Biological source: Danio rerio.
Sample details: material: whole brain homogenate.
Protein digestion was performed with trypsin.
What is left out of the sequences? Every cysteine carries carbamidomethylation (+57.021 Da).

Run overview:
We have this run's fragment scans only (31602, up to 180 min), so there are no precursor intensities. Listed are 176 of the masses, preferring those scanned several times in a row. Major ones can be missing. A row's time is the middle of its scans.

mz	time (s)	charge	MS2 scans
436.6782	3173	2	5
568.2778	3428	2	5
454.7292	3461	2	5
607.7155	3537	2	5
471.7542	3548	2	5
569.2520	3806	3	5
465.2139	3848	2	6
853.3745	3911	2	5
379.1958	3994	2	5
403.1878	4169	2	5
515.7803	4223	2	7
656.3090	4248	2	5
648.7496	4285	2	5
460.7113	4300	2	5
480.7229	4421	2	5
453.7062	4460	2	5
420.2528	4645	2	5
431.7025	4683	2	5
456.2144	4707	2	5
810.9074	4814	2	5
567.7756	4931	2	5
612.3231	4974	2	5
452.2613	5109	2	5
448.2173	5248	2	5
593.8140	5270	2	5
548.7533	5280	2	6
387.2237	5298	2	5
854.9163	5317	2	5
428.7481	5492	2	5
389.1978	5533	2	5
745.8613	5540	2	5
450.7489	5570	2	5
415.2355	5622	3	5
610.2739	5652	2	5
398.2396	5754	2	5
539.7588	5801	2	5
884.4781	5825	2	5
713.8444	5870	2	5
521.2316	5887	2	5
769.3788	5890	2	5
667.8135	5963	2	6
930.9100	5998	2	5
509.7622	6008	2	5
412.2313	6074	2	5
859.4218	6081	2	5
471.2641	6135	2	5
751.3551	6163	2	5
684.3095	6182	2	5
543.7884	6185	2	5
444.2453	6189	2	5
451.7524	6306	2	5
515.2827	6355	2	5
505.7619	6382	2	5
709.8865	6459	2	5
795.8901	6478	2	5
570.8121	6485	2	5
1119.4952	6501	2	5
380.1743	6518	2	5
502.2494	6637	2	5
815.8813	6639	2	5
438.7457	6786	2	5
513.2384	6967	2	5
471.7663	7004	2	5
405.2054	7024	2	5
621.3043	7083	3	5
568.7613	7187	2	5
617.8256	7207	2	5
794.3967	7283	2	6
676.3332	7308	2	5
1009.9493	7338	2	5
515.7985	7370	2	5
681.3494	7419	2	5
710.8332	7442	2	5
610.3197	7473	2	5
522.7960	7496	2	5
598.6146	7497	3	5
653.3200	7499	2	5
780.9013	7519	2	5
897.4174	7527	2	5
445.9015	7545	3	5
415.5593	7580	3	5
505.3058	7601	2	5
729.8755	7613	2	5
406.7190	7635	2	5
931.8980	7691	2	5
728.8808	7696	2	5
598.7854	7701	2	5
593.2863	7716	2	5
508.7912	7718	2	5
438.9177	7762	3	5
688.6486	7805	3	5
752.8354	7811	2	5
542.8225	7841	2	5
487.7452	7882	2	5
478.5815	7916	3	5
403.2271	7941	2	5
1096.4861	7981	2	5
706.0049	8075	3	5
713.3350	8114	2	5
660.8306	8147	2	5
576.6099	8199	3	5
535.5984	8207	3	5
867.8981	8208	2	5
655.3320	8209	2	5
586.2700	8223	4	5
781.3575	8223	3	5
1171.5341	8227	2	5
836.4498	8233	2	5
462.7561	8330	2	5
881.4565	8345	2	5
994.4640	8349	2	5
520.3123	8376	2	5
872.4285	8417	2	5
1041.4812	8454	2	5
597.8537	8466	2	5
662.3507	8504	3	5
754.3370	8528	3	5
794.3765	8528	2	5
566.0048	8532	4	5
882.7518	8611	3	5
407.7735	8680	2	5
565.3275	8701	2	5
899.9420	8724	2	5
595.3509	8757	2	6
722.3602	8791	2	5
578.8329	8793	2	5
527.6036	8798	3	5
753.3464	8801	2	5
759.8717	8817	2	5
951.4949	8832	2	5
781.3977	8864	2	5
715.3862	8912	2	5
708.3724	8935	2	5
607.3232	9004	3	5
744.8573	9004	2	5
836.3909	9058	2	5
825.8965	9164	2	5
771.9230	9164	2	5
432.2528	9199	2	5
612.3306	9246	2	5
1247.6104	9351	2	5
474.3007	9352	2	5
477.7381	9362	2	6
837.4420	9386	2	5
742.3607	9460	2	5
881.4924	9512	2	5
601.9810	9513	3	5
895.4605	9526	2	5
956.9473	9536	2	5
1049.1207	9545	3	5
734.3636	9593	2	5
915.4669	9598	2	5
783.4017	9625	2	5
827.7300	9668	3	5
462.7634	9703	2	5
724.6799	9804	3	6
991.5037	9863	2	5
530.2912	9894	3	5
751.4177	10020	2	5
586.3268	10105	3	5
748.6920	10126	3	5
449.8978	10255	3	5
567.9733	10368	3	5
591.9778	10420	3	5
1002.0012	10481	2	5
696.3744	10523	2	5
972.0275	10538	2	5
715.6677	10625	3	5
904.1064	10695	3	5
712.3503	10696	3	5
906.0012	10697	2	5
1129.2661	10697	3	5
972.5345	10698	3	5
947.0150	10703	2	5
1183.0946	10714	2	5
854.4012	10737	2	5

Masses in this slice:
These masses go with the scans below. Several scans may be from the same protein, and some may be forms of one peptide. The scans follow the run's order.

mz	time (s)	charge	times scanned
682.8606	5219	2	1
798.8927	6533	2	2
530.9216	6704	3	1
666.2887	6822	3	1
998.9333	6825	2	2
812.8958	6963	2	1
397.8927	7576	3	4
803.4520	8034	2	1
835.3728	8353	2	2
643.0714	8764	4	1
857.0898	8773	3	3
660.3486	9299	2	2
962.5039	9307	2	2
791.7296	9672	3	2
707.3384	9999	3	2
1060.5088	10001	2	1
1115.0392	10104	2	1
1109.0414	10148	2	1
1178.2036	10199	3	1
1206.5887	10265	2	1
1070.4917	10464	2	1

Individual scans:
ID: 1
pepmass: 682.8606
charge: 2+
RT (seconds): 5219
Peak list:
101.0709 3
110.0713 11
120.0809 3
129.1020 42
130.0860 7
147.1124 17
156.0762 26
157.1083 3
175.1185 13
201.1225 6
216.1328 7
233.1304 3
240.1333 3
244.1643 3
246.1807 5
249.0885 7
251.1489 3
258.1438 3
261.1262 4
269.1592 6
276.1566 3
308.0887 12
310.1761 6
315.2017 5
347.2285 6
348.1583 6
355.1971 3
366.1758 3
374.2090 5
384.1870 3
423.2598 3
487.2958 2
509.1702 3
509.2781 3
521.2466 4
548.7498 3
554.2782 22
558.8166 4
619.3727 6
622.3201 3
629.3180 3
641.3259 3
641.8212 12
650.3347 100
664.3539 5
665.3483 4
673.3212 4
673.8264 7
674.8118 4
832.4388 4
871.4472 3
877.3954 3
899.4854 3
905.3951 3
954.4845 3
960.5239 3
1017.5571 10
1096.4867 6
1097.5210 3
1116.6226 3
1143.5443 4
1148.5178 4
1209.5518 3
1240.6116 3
Likeliest peptide: M[Oxidation]TVGKDQEITVK
Probability correct: 99%
From: Filamin-A isoform X1 (flna, A0A8M3AYA1)
Matched peaks: 129.10 (y1-H2O); 147.11 (y1); 1017.56 (y9); 130.09 (y1-NH3); 249.09 (b2); 347.23 (y3); 348.16 (b3); 246.18 (y2); 558.82 (y10++); 832.44 (y7); 960.52 (y8); 101.07 (Q immonium); 1116.62 (y10); 509.28 (y9++); 954.48 (b9-CH4SO); 905.40 (b8)

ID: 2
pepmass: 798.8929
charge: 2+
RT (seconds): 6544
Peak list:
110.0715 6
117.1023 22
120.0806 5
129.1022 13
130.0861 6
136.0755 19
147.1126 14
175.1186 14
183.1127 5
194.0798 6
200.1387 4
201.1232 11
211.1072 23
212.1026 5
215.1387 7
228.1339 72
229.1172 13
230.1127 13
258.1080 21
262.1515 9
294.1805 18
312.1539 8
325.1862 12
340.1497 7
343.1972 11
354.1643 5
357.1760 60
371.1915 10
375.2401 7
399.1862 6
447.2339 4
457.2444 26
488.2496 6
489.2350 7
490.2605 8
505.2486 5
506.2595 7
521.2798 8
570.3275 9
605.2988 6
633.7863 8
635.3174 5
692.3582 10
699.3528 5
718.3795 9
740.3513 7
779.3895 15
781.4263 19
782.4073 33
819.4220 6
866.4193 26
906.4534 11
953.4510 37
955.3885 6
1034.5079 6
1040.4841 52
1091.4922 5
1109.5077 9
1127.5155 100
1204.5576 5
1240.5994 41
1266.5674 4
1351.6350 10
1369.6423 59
Likeliest peptide: VQELSSSSSSTELSR
Probability correct: 99%
From: Hsp90 co-chaperone Cdc37 (cdc37, Q7ZV56)
Matched peaks: 1127.52 (y11); 228.13 (b2); 357.18 (b3); 1369.64 (y13); 1040.48 (y10); 1240.60 (y12); 953.45 (y9); 866.42 (y8); 211.11 (b2-NH3); 258.11 (internal QE); 779.39 (y7); 175.12 (y1); 230.11 (internal QE-CO); 201.12 (internal LS); 1351.64 (y13-H2O); 692.36 (y6); 371.19 (internal QEL); 262.15 (y2); 1109.51 (y11-H2O); 740.35 (y14-H2O++); 340.15 (b3-NH3); 183.11 (internal LS-H2O); 200.14 (a2)

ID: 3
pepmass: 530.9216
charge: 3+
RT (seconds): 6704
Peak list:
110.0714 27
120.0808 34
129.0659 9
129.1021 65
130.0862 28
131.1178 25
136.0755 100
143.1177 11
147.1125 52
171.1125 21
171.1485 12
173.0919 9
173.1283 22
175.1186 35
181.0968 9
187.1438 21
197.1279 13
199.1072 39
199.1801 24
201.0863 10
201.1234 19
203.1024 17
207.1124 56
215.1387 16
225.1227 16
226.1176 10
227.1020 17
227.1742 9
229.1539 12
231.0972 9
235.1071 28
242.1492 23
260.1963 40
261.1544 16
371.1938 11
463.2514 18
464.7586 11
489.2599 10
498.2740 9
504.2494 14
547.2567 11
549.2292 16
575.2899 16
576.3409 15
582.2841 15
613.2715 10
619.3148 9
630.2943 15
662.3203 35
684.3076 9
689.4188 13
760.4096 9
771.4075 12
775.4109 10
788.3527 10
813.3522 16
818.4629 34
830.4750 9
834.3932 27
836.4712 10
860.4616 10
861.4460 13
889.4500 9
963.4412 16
Likeliest peptide: YAPTEAGLHEM[Oxidation]DIK
Probability correct: 90%
From: Filamin-A isoform X1 (flna, A0A8M3AYA1)
Matched peaks: 136.08 (Y immonium); 129.10 (y1-H2O); 207.11 (a2); 147.11 (y1); 260.20 (y2); 130.09 (y1-NH3); 235.11 (b2); 110.07 (H immonium); 242.15 (internal AGL); 630.29 (y11++); 504.25 (y4-H2O); 371.19 (internal EAGL); 788.35 (y6)
Apparently also in the isolation window: HQAFEAELSANQSR, charge 3, m/z 529.92; its peaks: 175.12 (y1); 575.29 (y5); 613.27 (b5); 662.32 (y6); 684.31 (b6); 813.35 (b7)

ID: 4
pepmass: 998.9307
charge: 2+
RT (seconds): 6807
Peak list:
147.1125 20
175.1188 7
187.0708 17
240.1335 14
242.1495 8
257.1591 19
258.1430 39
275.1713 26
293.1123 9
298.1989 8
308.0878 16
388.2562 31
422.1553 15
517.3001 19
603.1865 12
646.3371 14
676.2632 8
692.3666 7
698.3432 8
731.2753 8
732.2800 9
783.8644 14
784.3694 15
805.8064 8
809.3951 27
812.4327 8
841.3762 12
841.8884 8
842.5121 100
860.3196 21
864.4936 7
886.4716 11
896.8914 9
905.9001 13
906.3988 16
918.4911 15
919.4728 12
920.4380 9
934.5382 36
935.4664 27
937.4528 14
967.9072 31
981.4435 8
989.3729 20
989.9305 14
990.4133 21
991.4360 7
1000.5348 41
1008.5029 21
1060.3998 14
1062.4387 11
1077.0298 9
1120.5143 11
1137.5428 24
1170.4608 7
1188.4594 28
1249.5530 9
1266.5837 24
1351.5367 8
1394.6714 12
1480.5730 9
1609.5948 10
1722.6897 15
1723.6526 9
Likeliest peptide: ADEDGDKEEAQYEELQK
Probability correct: 99%
From: Hsp90 co-chaperone Cdc37 (cdc37, Q7ZV56)
Matched peaks: 258.14 (y2-NH3); 388.26 (y3); 1188.46 (b11); 809.40 (y6); 275.17 (y2); 1266.58 (y10); 1137.54 (y9); 990.41 (parent-NH3++); 860.32 (b8); 1008.50 (y8); 147.11 (y1); 989.37 (b9); 257.16 (y2-H2O); 517.30 (y4); 187.07 (b2); 906.40 (y15++ M+1); 422.16 (b8-NH3++); 1722.69 (b15); 784.37 (y13++ M+1); 989.93 (parent-H2O++); 646.34 (y5); 783.86 (y13++); 937.45 (y7); 1060.40 (b10); 905.90 (y15++); 603.19 (b6); 841.38 (y14++); 1394.67 (y11); 1120.51 (y9-NH3); 1609.59 (b14); 293.11 (internal YE); 920.44 (y7-NH3); 1249.55 (y10-NH3); 896.89 (y15-H2O++); 732.28 (b13-NH3++); 1480.57 (b13); 242.15 (internal LQ); 676.26 (b12++); 731.28 (b7); 1351.54 (b12); 1170.46 (b11-H2O)

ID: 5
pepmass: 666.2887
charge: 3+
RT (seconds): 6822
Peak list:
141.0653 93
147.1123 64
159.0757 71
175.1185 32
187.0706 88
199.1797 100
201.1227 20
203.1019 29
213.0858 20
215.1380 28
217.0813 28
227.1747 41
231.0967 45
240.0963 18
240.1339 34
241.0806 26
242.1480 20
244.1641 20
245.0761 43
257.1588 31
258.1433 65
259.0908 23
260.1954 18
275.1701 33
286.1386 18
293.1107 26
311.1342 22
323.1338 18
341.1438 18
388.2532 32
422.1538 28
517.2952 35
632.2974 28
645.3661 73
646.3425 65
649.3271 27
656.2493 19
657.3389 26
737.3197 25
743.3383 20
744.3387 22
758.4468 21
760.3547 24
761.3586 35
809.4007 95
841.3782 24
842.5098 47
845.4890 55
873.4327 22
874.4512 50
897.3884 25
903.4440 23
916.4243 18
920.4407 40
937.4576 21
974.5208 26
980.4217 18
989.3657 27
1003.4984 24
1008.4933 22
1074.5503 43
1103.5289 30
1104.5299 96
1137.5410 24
Same neutral mass as scan 4, at another charge and at about the same time. Shared peaks include scan 4's y3, y4, y5, y6, y7, y8, y9 and y14++.
Likeliest peptide: ADEDGDKEEAQYEELQK
Probability correct: 90%
From: Hsp90 co-chaperone Cdc37 (cdc37, Q7ZV56)
Matched peaks: 809.40 (y6); 187.07 (b2); 159.08 (a2); 646.34 (y5); 258.14 (y2-NH3); 147.11 (y1); 920.44 (y7-NH3); 517.30 (y4); 275.17 (y2); 388.25 (y3); 257.16 (y2-H2O); 422.15 (b8-NH3++); 989.37 (b9); 897.39 (y15-NH3++); 841.38 (y14++); 1137.54 (y9); 1008.49 (y8); 937.46 (y7)

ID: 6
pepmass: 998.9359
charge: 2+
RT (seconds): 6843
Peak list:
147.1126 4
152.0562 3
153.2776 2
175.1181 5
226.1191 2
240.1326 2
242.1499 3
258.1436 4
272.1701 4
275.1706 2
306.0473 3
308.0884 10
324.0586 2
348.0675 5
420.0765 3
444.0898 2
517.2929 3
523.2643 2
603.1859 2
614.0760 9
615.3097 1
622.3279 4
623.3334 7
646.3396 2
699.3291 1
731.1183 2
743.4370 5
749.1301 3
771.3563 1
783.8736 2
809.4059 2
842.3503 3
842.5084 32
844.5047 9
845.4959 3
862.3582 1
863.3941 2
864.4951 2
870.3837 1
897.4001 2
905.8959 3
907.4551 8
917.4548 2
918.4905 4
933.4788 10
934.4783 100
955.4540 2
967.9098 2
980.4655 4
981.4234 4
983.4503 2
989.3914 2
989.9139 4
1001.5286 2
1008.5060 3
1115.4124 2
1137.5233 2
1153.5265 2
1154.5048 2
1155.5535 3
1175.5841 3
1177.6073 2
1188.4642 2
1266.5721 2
The same precursor as scan 4. Recurring here: scan 4's y4, y5, y6, y8, y9, y10, y13++ and y15++.
Likeliest peptide: ADEDGDKEEAQYEELQK
Probability correct: 90%
From: Hsp90 co-chaperone Cdc37 (cdc37, Q7ZV56)
Matched peaks: 258.14 (y2-NH3); 989.91 (parent-H2O++); 147.11 (y1); 517.29 (y4); 905.90 (y15++); 1008.51 (y8); 1266.57 (y10); 809.41 (y6); 603.19 (b6); 275.17 (y2); 646.34 (y5); 897.40 (y15-NH3++); 783.87 (y13++); 1137.52 (y9); 1188.46 (b11)

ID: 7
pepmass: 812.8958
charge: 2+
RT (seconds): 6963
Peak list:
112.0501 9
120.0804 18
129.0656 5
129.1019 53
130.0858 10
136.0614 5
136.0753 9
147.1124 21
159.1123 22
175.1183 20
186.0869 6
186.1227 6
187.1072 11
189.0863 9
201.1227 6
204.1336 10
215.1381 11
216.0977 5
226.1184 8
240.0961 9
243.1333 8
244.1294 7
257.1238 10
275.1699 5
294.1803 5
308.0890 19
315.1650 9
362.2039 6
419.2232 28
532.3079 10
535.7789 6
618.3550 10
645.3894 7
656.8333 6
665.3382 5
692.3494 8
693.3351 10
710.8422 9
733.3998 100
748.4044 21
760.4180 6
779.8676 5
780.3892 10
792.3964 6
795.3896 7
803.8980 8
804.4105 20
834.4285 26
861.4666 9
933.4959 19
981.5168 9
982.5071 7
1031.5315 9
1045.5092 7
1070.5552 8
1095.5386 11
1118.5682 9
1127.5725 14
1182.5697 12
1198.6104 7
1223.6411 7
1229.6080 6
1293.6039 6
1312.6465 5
Likeliest peptide: SVQQSSM[Oxidation]TDLIGSAGK
Probability correct: 99%
From: Proline-, glutamic acid- and leucine-rich protein 1 (pelp1, A0AA52KV99)
Matched peaks: 129.10 (y1-H2O); 419.22 (y5); 159.11 (a2); 147.11 (y1); 1182.57 (y12); 1095.54 (y11); 187.11 (b2); 204.13 (y2); 532.31 (y6); 130.09 (y1-NH3); 1118.57 (y12-CH4SO); 710.84 (y14-H2O++); 861.47 (y9); 1031.53 (y11-CH4SO); 315.17 (b3); 645.39 (y7); 1293.60 (y13-NH3); 760.42 (y8); 362.20 (y4); 186.12 (y2-H2O); 275.17 (y3); 216.10 (internal GSA)
Apparently also in the isolation window: ELANAGHVTDATLSAR, charge 2, m/z 813.42; its peaks: 175.12 (y1); 243.13 (b2); 618.36 (y6); 792.40 (b8); 834.43 (y8); 933.50 (y9); 1070.56 (y10); 1127.57 (y11); 1198.61 (y12)

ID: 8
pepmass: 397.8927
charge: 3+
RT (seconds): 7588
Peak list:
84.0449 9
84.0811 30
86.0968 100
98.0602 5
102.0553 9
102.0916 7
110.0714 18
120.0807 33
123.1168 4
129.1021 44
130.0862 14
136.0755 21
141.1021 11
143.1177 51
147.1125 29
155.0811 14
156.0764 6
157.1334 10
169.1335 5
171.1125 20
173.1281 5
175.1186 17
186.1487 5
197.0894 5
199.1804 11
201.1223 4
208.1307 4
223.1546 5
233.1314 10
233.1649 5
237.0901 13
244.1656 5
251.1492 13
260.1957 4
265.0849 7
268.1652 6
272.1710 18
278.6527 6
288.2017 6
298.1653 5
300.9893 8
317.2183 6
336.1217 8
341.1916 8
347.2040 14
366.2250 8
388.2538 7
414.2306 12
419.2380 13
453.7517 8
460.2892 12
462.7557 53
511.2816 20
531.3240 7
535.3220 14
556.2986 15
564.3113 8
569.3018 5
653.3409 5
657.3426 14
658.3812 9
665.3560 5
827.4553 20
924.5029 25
Likeliest peptide: VAPPGLTHFPR
Probability correct: 99%
From: Sodium/potassium-transporting ATPase subunit beta (atp1b1b, Q9DEY4)
Matched peaks: 86.10 (L/I immonium); 462.76 (y8++); 143.12 (a2); 120.08 (F immonium); 924.50 (y8); 511.28 (y9++); 827.46 (y7); 171.11 (b2); 110.07 (H immonium); 272.17 (y2); 175.12 (y1); 556.30 (y4); 657.34 (y5); 155.08 (internal PG); 535.32 (b6); 347.20 (b4-H2O); 419.24 (y3); 414.23 (y7++); 341.19 (y9+++); 453.75 (y8-H2O++); 268.17 (b3); 278.65 (y4++); 653.34 (internal PGLTHF)

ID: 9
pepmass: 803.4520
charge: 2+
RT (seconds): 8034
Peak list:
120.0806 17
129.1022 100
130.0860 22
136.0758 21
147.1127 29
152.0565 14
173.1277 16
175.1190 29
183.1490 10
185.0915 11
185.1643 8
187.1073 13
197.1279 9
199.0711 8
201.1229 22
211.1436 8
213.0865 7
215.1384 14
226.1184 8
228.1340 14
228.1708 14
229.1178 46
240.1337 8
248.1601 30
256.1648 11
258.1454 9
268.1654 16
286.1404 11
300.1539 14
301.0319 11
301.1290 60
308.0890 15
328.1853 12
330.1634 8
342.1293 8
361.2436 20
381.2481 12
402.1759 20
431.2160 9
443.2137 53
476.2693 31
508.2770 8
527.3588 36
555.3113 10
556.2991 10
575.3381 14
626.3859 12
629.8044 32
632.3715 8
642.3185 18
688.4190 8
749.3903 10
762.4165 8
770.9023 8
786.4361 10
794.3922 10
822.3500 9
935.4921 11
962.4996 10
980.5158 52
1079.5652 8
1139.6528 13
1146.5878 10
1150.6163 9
Likeliest peptide: KVLPTSYSAVEKQR
Probability correct: 25%
Also possible: none of these [75%]
From: ERBB receptor feedback inhibitor 1a (errfi1a, A3KNJ9), if the peptide is right
Matched peaks: 980.52 (y8); 175.12 (y1); 136.08 (Y immonium); 228.17 (b2); 626.39 (b6); 962.50 (y8-H2O); 211.14 (b2-NH3)

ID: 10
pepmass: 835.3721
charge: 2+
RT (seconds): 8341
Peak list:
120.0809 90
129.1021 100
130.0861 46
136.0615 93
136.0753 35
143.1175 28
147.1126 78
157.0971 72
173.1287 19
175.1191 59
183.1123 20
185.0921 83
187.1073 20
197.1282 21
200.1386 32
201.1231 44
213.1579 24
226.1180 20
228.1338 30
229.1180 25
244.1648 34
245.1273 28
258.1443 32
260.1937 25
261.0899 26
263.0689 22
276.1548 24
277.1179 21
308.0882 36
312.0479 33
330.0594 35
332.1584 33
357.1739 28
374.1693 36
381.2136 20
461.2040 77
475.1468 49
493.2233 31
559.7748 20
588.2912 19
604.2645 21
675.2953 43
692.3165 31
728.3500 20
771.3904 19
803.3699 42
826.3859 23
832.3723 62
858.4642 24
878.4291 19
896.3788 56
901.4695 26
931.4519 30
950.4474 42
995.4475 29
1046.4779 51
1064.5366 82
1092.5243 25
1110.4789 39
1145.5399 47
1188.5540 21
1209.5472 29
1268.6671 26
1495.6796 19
Likeliest peptide: SPFEVDVGM[Oxidation]AQGDSSK
Probability correct: 99%
From: Filamin-A isoform X1 (flna, A0A8M3AYA1)
Matched peaks: 129.10 (y1-H2O); 120.08 (F immonium); 185.09 (b2); 147.11 (y1); 461.20 (b4); 157.10 (a2); 896.38 (y9); 1046.48 (y11-CH4SO); 1145.54 (y12-CH4SO); 130.09 (y1-NH3); 675.30 (b6); 803.37 (parent-CH4SO++); 1110.48 (y11); 374.17 (internal PFE); 332.16 (b3); 493.22 (y5); 692.32 (y7); 931.45 (y10-CH4SO); 995.45 (y10); 1209.55 (y12); 604.26 (y6-NH3)

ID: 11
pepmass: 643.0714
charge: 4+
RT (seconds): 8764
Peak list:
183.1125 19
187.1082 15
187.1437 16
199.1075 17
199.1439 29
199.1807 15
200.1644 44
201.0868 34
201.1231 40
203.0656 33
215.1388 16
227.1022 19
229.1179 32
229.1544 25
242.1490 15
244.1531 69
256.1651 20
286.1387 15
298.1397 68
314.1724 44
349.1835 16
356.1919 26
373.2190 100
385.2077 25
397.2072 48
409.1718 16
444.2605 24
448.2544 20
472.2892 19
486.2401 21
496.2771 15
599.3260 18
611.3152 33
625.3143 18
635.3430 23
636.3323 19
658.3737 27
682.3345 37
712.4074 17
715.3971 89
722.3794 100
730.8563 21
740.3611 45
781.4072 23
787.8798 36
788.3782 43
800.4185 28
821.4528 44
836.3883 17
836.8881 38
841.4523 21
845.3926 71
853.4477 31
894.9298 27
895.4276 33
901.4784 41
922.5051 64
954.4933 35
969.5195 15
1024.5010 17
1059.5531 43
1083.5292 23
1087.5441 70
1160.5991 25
Likeliest peptide: GVVEPAEVVDNGDQTHTVSYVPTR
Probability correct: 99%
From: Filamin-A isoform X1 (flna, A0A8M3AYA1)
Matched peaks: 373.22 (y3); 722.38 (y6); 845.39 (y15++); 298.14 (internal EPA); 922.51 (y8); 397.21 (internal VEPA); 821.45 (y7); 314.17 (internal VVD); 1059.55 (y9); 788.38 (y14++ M+1); 836.89 (y15-NH3++); 682.33 (b7); 787.88 (y14++); 895.43 (y16++ M+1); 894.93 (y16++); 356.19 (y3-NH3); 385.21 (b4); 1160.60 (y10); 781.41 (b8); 635.34 (y5); 730.86 (y13++); 256.17 (b3); 472.29 (y4); 636.33 (y11-NH3++); 836.39 (y15-H2O++); 496.28 (internal PAEVV)

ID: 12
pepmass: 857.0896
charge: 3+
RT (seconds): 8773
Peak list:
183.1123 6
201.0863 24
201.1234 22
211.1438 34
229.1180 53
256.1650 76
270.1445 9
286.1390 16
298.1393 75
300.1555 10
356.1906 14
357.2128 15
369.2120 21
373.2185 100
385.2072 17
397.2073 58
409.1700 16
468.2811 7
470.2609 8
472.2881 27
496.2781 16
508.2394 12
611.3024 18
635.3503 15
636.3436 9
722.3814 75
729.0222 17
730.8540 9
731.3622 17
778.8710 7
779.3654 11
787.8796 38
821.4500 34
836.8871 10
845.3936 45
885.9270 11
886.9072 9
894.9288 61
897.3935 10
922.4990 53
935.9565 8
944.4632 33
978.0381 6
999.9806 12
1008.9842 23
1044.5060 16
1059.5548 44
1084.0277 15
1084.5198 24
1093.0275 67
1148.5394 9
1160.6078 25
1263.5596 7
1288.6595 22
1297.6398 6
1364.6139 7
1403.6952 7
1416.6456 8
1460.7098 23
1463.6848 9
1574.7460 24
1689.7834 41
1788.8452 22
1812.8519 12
The same neutral mass as scan 11, in a different charge state and at about the same time. Recurring here: that scan's y7, y8, y9, y10, y13++, y14++, y15++ and y16++.
Likeliest peptide: GVVEPAEVVDNGDQTHTVSYVPTR
Probability correct: 99%
From: Filamin-A isoform X1 (flna, A0A8M3AYA1)
Matched peaks: 373.22 (y3); 256.17 (b3); 298.14 (internal EPA); 722.38 (y6); 1093.03 (y20++); 894.93 (y16++); 397.21 (internal VEPA); 922.50 (y8); 229.12 (internal VE); 845.39 (y15++); 1059.55 (y9); 1689.78 (y15); 787.88 (y14++); 821.45 (y7); 944.46 (y17++); 472.29 (y4); 1160.61 (y10); 1084.52 (y20-NH3++); 1574.75 (y14); 201.09 (internal AE); 1008.98 (y18++); 1460.71 (y13); 1288.66 (y11); 1788.85 (y16); 201.12 (internal TV); 611.30 (internal PAEVVD); 385.21 (b4); 496.28 (internal PAEVV); 1044.51 (y19++); 357.21 (a4); 1084.03 (y20-H2O++); 635.35 (y5); 356.19 (y3-NH3); 999.98 (y18-H2O++); 779.37 (y14-NH3++); 885.93 (y16-H2O++); 300.16 (internal AEV); 836.89 (y15-NH3++); 730.85 (y13++); 935.96 (y17-NH3++); 1403.70 (y12); 778.87 (y14-H2O++); 183.11 (internal TV-H2O)

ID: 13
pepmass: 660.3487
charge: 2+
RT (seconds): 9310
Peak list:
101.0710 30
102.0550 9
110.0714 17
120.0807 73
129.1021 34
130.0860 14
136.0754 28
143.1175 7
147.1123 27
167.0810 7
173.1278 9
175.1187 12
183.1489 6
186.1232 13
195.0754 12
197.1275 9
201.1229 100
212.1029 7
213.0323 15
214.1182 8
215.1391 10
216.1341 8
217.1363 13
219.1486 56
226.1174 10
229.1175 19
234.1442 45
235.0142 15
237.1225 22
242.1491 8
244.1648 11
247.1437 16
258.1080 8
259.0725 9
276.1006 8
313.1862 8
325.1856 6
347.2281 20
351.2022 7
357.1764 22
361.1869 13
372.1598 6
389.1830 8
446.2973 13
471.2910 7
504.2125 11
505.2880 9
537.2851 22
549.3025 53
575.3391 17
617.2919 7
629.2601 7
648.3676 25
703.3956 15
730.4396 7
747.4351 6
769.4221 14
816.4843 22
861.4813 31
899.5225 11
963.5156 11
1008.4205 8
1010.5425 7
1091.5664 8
Likeliest peptide: DIQM[Oxidation]LQEVISK
Probability correct: 99%
From: Hsp90 co-chaperone Cdc37 (cdc37, Q7ZV56)
Matched peaks: 201.12 (a2); 234.14 (y2); 129.10 (y1-H2O); 101.07 (Q immonium); 147.11 (y1); 816.48 (y7); 357.18 (b3); 537.29 (y9-H2O++); 347.23 (y3); 229.12 (b2); 575.34 (y5); 703.40 (y6); 130.09 (y1-NH3); 446.30 (y4); 504.21 (b4); 899.52 (y8-CH4SO); 963.52 (y8); 102.06 (E immonium); 389.18 (internal IQM[Oxidation]); 1091.57 (y9); 216.13 (y2-H2O); 617.29 (b5)

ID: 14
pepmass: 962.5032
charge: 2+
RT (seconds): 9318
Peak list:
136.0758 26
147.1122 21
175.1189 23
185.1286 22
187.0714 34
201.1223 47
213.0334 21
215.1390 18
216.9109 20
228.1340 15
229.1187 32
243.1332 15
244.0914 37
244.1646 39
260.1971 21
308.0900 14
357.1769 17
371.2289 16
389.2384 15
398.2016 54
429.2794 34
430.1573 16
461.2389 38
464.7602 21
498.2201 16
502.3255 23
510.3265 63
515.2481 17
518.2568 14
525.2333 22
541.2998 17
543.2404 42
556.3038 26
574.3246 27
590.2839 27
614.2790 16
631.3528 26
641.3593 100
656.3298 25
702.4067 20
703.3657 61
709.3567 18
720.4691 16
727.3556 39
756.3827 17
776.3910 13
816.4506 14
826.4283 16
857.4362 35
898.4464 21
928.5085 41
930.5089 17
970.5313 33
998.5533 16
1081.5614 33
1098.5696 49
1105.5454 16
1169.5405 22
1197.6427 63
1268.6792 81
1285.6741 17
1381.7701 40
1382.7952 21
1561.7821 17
Likeliest peptide: DAGEGLLAVQITDPDGKPK
Probability correct: 99%
From: Filamin-A isoform X1 (flna, A0A8M3AYA1)
Matched peaks: 641.36 (y6); 1268.68 (y12); 1197.64 (y11); 398.20 (internal PDGK); 1098.57 (y10); 543.24 (b6); 1381.77 (y13); 727.36 (b8); 244.16 (y2); 244.09 (b3); 857.44 (y8); 429.28 (y4); 187.07 (b2); 970.53 (y9); 1081.56 (y10-NH3); 656.33 (b7); 525.23 (b6-H2O); 185.13 (internal LA); 147.11 (y1); 215.14 (internal IT); 709.36 (b8-H2O); 515.25 (a6); 756.38 (y7); 357.18 (internal GEGL); 826.43 (b9); 430.16 (b5); 228.13 (internal VQ)

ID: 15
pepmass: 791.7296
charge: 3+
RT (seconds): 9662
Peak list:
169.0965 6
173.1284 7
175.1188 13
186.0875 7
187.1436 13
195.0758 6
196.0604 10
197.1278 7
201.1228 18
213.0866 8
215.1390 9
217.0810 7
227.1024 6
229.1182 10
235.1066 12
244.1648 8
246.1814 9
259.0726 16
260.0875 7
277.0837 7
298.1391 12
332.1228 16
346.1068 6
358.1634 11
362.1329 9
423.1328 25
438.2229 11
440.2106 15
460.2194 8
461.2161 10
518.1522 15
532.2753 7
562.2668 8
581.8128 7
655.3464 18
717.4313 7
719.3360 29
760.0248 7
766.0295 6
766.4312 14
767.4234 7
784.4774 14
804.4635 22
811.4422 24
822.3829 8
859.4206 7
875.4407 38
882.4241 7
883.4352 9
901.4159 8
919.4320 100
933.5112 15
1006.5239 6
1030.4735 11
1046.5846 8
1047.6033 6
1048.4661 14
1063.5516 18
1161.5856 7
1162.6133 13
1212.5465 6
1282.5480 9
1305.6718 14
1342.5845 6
Likeliest peptide: RLGPGGLDPAEVYDTLPAEM[Oxidation]QK
Probability correct: 60%
Also possible: none of these [40%]
From: Hsp90 co-chaperone Cdc37 (cdc37, Q7ZV56), if the peptide is right
Matched peaks: 719.34 (y6); 1063.55 (b11); 766.43 (b8); 1162.61 (b12); 1030.47 (y9-H2O); 532.28 (b11++); 581.81 (b12++)

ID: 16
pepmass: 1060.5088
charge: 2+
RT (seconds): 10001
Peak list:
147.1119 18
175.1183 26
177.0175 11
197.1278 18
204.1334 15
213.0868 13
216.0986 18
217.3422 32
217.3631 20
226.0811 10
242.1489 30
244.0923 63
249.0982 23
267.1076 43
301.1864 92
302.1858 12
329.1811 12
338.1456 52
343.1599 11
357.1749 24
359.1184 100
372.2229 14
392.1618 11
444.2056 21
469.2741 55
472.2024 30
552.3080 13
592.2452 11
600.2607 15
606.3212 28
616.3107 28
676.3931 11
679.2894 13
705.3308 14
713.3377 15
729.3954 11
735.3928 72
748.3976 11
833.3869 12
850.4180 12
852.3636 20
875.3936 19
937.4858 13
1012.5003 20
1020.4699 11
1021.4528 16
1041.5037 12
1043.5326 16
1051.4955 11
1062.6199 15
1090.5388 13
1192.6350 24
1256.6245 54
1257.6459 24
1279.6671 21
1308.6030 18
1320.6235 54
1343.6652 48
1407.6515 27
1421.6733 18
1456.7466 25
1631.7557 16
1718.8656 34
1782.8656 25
Likeliest peptide: NEDIQLSPFM[Oxidation]AEIM[Oxidation]PAPGK
Probability correct: 99%
From: Filamin-A isoform X1 (flna, A0A8M3AYA1)
Matched peaks: 359.12 (b3); 301.19 (y3); 244.09 (b2); 469.27 (y5); 1320.62 (y12); 1256.62 (y12-CH4SO); 1343.67 (y13-CH4SO); 472.20 (b4); 616.31 (y6); 1407.65 (y13); 1456.75 (y14-CH4SO); 357.17 (internal DIQ); 444.21 (a4); 147.11 (y1); 216.10 (a2); 204.13 (y2); 600.26 (b5); 713.34 (b6); 372.22 (y4); 552.31 (y6-CH4SO); 329.18 (internal QLS); 592.25 (internal PFM[Oxidation]AE); 392.16 (internal PFM[Oxidation]); 729.40 (y7); 1051.50 (parent-H2O++); 226.08 (b2-H2O)

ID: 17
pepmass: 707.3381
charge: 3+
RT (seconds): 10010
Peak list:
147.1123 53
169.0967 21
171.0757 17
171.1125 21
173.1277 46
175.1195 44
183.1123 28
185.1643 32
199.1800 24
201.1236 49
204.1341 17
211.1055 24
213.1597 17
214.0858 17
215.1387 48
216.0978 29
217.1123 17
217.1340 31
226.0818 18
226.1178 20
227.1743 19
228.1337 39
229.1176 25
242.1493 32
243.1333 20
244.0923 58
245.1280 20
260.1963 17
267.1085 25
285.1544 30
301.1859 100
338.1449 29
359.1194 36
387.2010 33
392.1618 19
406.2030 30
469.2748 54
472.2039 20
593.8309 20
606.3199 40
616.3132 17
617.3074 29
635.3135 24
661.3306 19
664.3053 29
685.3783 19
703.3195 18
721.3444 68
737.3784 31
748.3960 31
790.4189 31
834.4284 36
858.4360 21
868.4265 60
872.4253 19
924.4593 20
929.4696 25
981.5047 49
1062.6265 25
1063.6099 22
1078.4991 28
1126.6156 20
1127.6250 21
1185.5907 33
Same neutral mass as scan 16, at another charge and at about the same time. The peaks in common include scan 16's b2, b3, b4, y1, y2, y3, y5 and y6.
Likeliest peptide: NEDIQLSPFM[Oxidation]AEIM[Oxidation]PAPGK
Probability correct: 98%
From: Filamin-A isoform X1 (flna, A0A8M3AYA1)
Matched peaks: 301.19 (y3); 244.09 (b2); 469.27 (y5); 147.11 (y1); 359.12 (b3); 216.10 (a2); 929.47 (y9); 858.44 (y8); 472.20 (b4); 226.12 (internal APG); 392.16 (internal PFM[Oxidation]); 226.08 (b2-H2O); 204.13 (y2); 616.31 (y6)
Apparently also in the isolation window: EHAPSIIFM[Oxidation]DEIDSIGSSR, charge 3, m/z 707.34; its peaks: 175.12 (y1); 267.11 (b2); 338.14 (b3); 406.20 (y4); 606.32 (y6); 635.31 (b6); 721.34 (y7); 748.40 (b7); 834.43 (y8); 1078.50 (y10)

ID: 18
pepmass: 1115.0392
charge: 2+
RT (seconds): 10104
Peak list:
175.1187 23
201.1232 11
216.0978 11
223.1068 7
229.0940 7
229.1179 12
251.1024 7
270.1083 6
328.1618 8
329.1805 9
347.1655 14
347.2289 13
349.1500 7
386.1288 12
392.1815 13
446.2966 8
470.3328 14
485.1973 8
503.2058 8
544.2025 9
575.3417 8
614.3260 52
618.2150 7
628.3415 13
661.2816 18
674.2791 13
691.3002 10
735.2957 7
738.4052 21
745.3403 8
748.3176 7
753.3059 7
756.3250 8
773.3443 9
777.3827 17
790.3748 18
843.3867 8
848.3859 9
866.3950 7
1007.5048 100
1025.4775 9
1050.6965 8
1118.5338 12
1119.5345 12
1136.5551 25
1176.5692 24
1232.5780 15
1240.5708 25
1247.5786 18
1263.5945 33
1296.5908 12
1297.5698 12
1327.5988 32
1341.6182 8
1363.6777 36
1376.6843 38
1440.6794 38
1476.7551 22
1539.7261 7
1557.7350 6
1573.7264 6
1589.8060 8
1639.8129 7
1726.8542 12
Likeliest peptide: DGSSGVSYIVQEPGDYEVSIK
Probability correct: 90%
From: Filamin-A isoform X1 (flna, A0A8M3AYA1)
Matched peaks: 1007.50 (y9); 1363.68 (y12); 1136.56 (y10); 1476.76 (y13); 738.41 (y6); 1247.58 (y11-NH3); 661.28 (internal PGDYEV); 392.18 (internal YEV); 347.23 (y3); 386.13 (b5-H2O); 1119.53 (y10-NH3); 1726.85 (y15); 1118.53 (y10-H2O); 848.39 (b9-H2O); 503.21 (b6); 446.30 (y4); 575.34 (y5); 485.20 (b6-H2O); 753.31 (b8); 735.30 (b8-H2O); 866.40 (b9); 1639.81 (y14); 270.11 (internal PGD)

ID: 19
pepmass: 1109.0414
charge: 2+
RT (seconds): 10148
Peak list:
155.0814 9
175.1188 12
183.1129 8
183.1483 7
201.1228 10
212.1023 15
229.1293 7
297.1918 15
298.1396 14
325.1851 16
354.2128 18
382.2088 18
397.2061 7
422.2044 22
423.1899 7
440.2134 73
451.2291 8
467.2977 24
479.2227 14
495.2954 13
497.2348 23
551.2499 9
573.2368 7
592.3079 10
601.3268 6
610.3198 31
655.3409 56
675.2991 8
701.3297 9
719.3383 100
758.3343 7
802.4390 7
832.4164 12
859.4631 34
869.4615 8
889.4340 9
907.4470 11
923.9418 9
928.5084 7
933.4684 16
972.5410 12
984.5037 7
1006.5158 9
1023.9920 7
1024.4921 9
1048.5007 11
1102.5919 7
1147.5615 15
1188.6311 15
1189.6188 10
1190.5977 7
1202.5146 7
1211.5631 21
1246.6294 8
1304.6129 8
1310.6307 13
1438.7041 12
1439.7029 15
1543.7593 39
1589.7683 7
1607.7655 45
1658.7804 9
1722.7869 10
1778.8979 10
Likeliest peptide: LGPGGLDPAEVYDTLPAEM[Oxidation]QK
Probability correct: 99%
From: Hsp90 co-chaperone Cdc37 (cdc37, Q7ZV56)
Matched peaks: 719.34 (y6); 440.21 (internal PGGLD); 655.34 (y6-CH4SO); 1607.77 (y14); 1543.76 (y14-CH4SO); 610.32 (b7); 467.30 (a6); 422.20 (y3); 1211.56 (y10); 382.21 (b5); 354.21 (a5); 933.47 (y8); 325.19 (b4); 1147.56 (y10-CH4SO); 212.10 (internal GPG); 297.19 (a4); 298.14 (internal PAE); 1310.63 (y11); 495.30 (b6); 832.42 (y7); 907.45 (b10); 1048.50 (y9); 592.31 (b7-H2O); 1722.79 (y15); 551.25 (y4); 1024.49 (y19++ M+1); 701.33 (y6-H2O); 889.43 (b10-H2O); 1006.52 (b11); 675.30 (internal PAEVYD); 1246.63 (y11-CH4SO); 397.21 (internal LDPA); 984.50 (y9-CH4SO); 573.24 (internal PAEM[Oxidation]Q); 1589.77 (y14-H2O); 1023.99 (y19++)
Apparently also in the isolation window: EVDPLVYNM[Oxidation]SHEDPGSVSYSEIGGLSEQIR, charge 3, m/z 1108.52; its peaks: 175.12 (y1); 802.44 (y7); 859.46 (y8); 972.54 (y9); 1778.90 (y17)

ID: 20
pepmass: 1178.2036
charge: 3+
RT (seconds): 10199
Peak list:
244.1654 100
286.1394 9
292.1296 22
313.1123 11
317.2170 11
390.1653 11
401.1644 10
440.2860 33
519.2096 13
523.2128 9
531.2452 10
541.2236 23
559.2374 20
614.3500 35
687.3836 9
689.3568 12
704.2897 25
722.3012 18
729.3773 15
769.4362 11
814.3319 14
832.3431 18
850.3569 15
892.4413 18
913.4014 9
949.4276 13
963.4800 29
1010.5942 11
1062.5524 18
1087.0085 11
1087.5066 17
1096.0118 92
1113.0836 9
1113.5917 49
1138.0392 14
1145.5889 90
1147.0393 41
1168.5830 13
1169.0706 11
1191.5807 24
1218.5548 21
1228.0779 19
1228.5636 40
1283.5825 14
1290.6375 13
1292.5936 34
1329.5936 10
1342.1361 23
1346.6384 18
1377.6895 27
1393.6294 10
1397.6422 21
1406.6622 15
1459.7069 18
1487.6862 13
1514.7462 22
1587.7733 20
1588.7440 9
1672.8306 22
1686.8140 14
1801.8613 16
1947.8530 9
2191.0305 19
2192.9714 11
Likeliest peptide: DLGDGTYQVEYTPYEEGTHSVEVAYDSSPVPK
Probability correct: 99%
From: Filamin-A isoform X1 (flna, A0A8M3AYA1)
Matched peaks: 244.17 (y2); 1096.01 (y20++); 614.35 (y6); 1292.59 (y23++); 440.29 (y4); 963.48 (y9); 1377.69 (y13); 704.29 (b7-H2O); 1191.58 (y11); 541.22 (b6-H2O); 1342.14 (y24++); 292.13 (internal YQ); 1672.83 (y16); 1514.75 (y14); 1397.64 (y25-NH3++); 559.24 (b6); 1228.08 (y22++); 2191.03 (y20); 722.30 (b7); 832.34 (b8-H2O); 892.44 (y8); 1062.55 (y10); 1087.51 (y20-NH3++); 1801.86 (y17); 729.38 (y7); 850.36 (b8); 1138.04 (y21-NH3++); 1283.58 (y23-H2O++); 1487.69 (y26++); 519.21 (internal PYEE); 949.43 (b9); 689.36 (y13++); 1087.01 (y20-H2O++); 390.17 (internal PYE); 401.16 (b4); 531.25 (a6); 286.14 (b3)

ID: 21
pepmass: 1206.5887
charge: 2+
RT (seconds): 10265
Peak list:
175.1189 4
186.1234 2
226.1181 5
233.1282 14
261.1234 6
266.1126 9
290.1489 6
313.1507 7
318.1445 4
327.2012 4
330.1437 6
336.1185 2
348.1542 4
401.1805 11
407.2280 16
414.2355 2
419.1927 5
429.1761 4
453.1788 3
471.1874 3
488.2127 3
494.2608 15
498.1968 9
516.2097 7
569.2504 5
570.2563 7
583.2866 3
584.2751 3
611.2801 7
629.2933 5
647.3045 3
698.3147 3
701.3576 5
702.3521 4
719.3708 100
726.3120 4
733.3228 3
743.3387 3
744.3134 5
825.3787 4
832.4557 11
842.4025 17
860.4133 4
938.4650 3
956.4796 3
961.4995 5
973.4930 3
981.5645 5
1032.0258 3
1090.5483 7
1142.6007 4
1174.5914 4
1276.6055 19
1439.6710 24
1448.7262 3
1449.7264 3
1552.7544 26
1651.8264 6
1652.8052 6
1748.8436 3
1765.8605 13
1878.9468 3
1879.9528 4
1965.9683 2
Likeliest peptide: EGPYSINVLYADEEIPQSPYK
Probability correct: 99%
From: Filamin-A isoform X1 (flna, A0A8M3AYA1)
Matched peaks: 719.37 (y6); 1552.75 (y13); 1439.67 (y12); 1276.61 (y11); 842.40 (b8-H2O); 407.23 (y3); 494.26 (y4); 233.13 (internal PY-CO); 1765.86 (y15); 832.46 (y7); 266.11 (b3-H2O); 313.15 (internal PQS); 1090.55 (y9); 516.21 (b5-H2O); 261.12 (internal PY); 1651.83 (y14); 330.14 (internal PYS-H2O); 629.29 (b6-H2O); 701.36 (y6-H2O); 744.31 (b7-NH3); 226.12 (internal PQ); 961.50 (y8); 429.18 (b4-H2O); 702.35 (y6-NH3); 860.41 (b8); 348.15 (internal PYS); 1879.95 (y16 M+1); 327.20 (internal INV); 318.14 (internal GPY); 743.34 (b7-H2O); 973.49 (b9); 647.30 (b6); 956.48 (b9-NH3); 1878.95 (y16); 1748.84 (y15-NH3); 414.24 (internal SINV); 1965.97 (y17)

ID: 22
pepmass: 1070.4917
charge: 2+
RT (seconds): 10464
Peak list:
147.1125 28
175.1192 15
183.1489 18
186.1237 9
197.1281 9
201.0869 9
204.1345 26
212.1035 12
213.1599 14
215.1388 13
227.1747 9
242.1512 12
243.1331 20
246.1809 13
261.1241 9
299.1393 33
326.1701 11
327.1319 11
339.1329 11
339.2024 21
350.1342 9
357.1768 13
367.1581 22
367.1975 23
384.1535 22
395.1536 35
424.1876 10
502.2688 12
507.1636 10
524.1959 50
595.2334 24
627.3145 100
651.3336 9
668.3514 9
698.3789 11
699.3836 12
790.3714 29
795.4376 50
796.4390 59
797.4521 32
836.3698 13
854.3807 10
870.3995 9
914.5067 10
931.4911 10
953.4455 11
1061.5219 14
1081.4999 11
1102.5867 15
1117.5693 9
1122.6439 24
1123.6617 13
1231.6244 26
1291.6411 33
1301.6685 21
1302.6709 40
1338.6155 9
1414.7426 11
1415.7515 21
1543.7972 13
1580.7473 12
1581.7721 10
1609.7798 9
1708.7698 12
Likeliest peptide: YYGFGGGFPLQYYPYYGK
Probability correct: 99%
From: Sodium/potassium-transporting ATPase subunit beta (atp1b1b, Q9DEY4)
Matched peaks: 627.31 (y5); 299.14 (a2); 1291.64 (y10); 790.37 (y6); 147.11 (y1); 204.13 (y2); 367.20 (y3); 384.15 (b3); 339.20 (internal PLQ); 502.27 (internal PLQY); 953.45 (y7); 327.13 (b2); 1081.50 (y8); 424.19 (internal YYP); 186.12 (y2-H2O); 1609.78 (y14); 870.40 (y15-NH3++)

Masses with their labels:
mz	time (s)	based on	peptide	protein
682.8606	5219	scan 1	M[Oxidation]TVGKDQEITVK	flna
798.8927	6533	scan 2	VQELSSSSSSTELSR	cdc37
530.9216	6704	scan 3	YAPTEAGLHEM[Oxidation]DIK	flna
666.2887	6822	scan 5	ADEDGDKEEAQYEELQK	cdc37
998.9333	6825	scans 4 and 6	ADEDGDKEEAQYEELQK	cdc37
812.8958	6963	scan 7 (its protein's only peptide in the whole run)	SVQQSSM[Oxidation]TDLIGSAGK	pelp1 (rests on one peptide)
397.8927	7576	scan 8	VAPPGLTHFPR	atp1b1b
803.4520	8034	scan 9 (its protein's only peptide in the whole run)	KVLPTSYSAVEKQR (only a guess)	errfi1a, if the peptide is right (rests on one peptide)
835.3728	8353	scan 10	SPFEVDVGM[Oxidation]AQGDSSK	flna
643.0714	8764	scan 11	GVVEPAEVVDNGDQTHTVSYVPTR	flna
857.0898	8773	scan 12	GVVEPAEVVDNGDQTHTVSYVPTR	flna
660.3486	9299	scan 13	DIQM[Oxidation]LQEVISK	cdc37
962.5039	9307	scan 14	DAGEGLLAVQITDPDGKPK	flna
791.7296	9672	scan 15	RLGPGGLDPAEVYDTLPAEM[Oxidation]QK (uncertain)	cdc37, if the peptide is right
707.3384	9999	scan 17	NEDIQLSPFM[Oxidation]AEIM[Oxidation]PAPGK	flna
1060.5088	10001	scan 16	NEDIQLSPFM[Oxidation]AEIM[Oxidation]PAPGK	flna
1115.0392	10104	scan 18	DGSSGVSYIVQEPGDYEVSIK	flna
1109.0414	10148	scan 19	LGPGGLDPAEVYDTLPAEM[Oxidation]QK	cdc37
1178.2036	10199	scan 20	DLGDGTYQVEYTPYEEGTHSVEVAYDSSPVPK	flna
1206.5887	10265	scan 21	EGPYSINVLYADEEIPQSPYK	flna
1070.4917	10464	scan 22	YYGFGGGFPLQYYPYYGK	atp1b1b

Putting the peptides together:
- Scans 1, 3, 10, 11, 12, 14, 16, 17, 18, 20 and 21: 9 peptides of Filamin-A isoform X1 (flna, A0A8M3AYA1). These scans cover residues 370-385, 654-672, 987-998, 1222-1253, 1402-1446, 1484-1502, 1738-1751 and 2196-2216 of its 2552 residues.
- Scans 2, 4, 5, 6, 13 and 19: 4 peptides of Hsp90 co-chaperone Cdc37 (cdc37, Q7ZV56). These scans cover residues 70-84, 287-307, 313-323 and 348-364 of its 367 residues. Scan 15 may belong here too.
- Scans 8 and 22: 2 peptides of Sodium/potassium-transporting ATPase subunit beta (atp1b1b, Q9DEY4). These scans cover residues 71-81 and 229-246 of its 302 residues.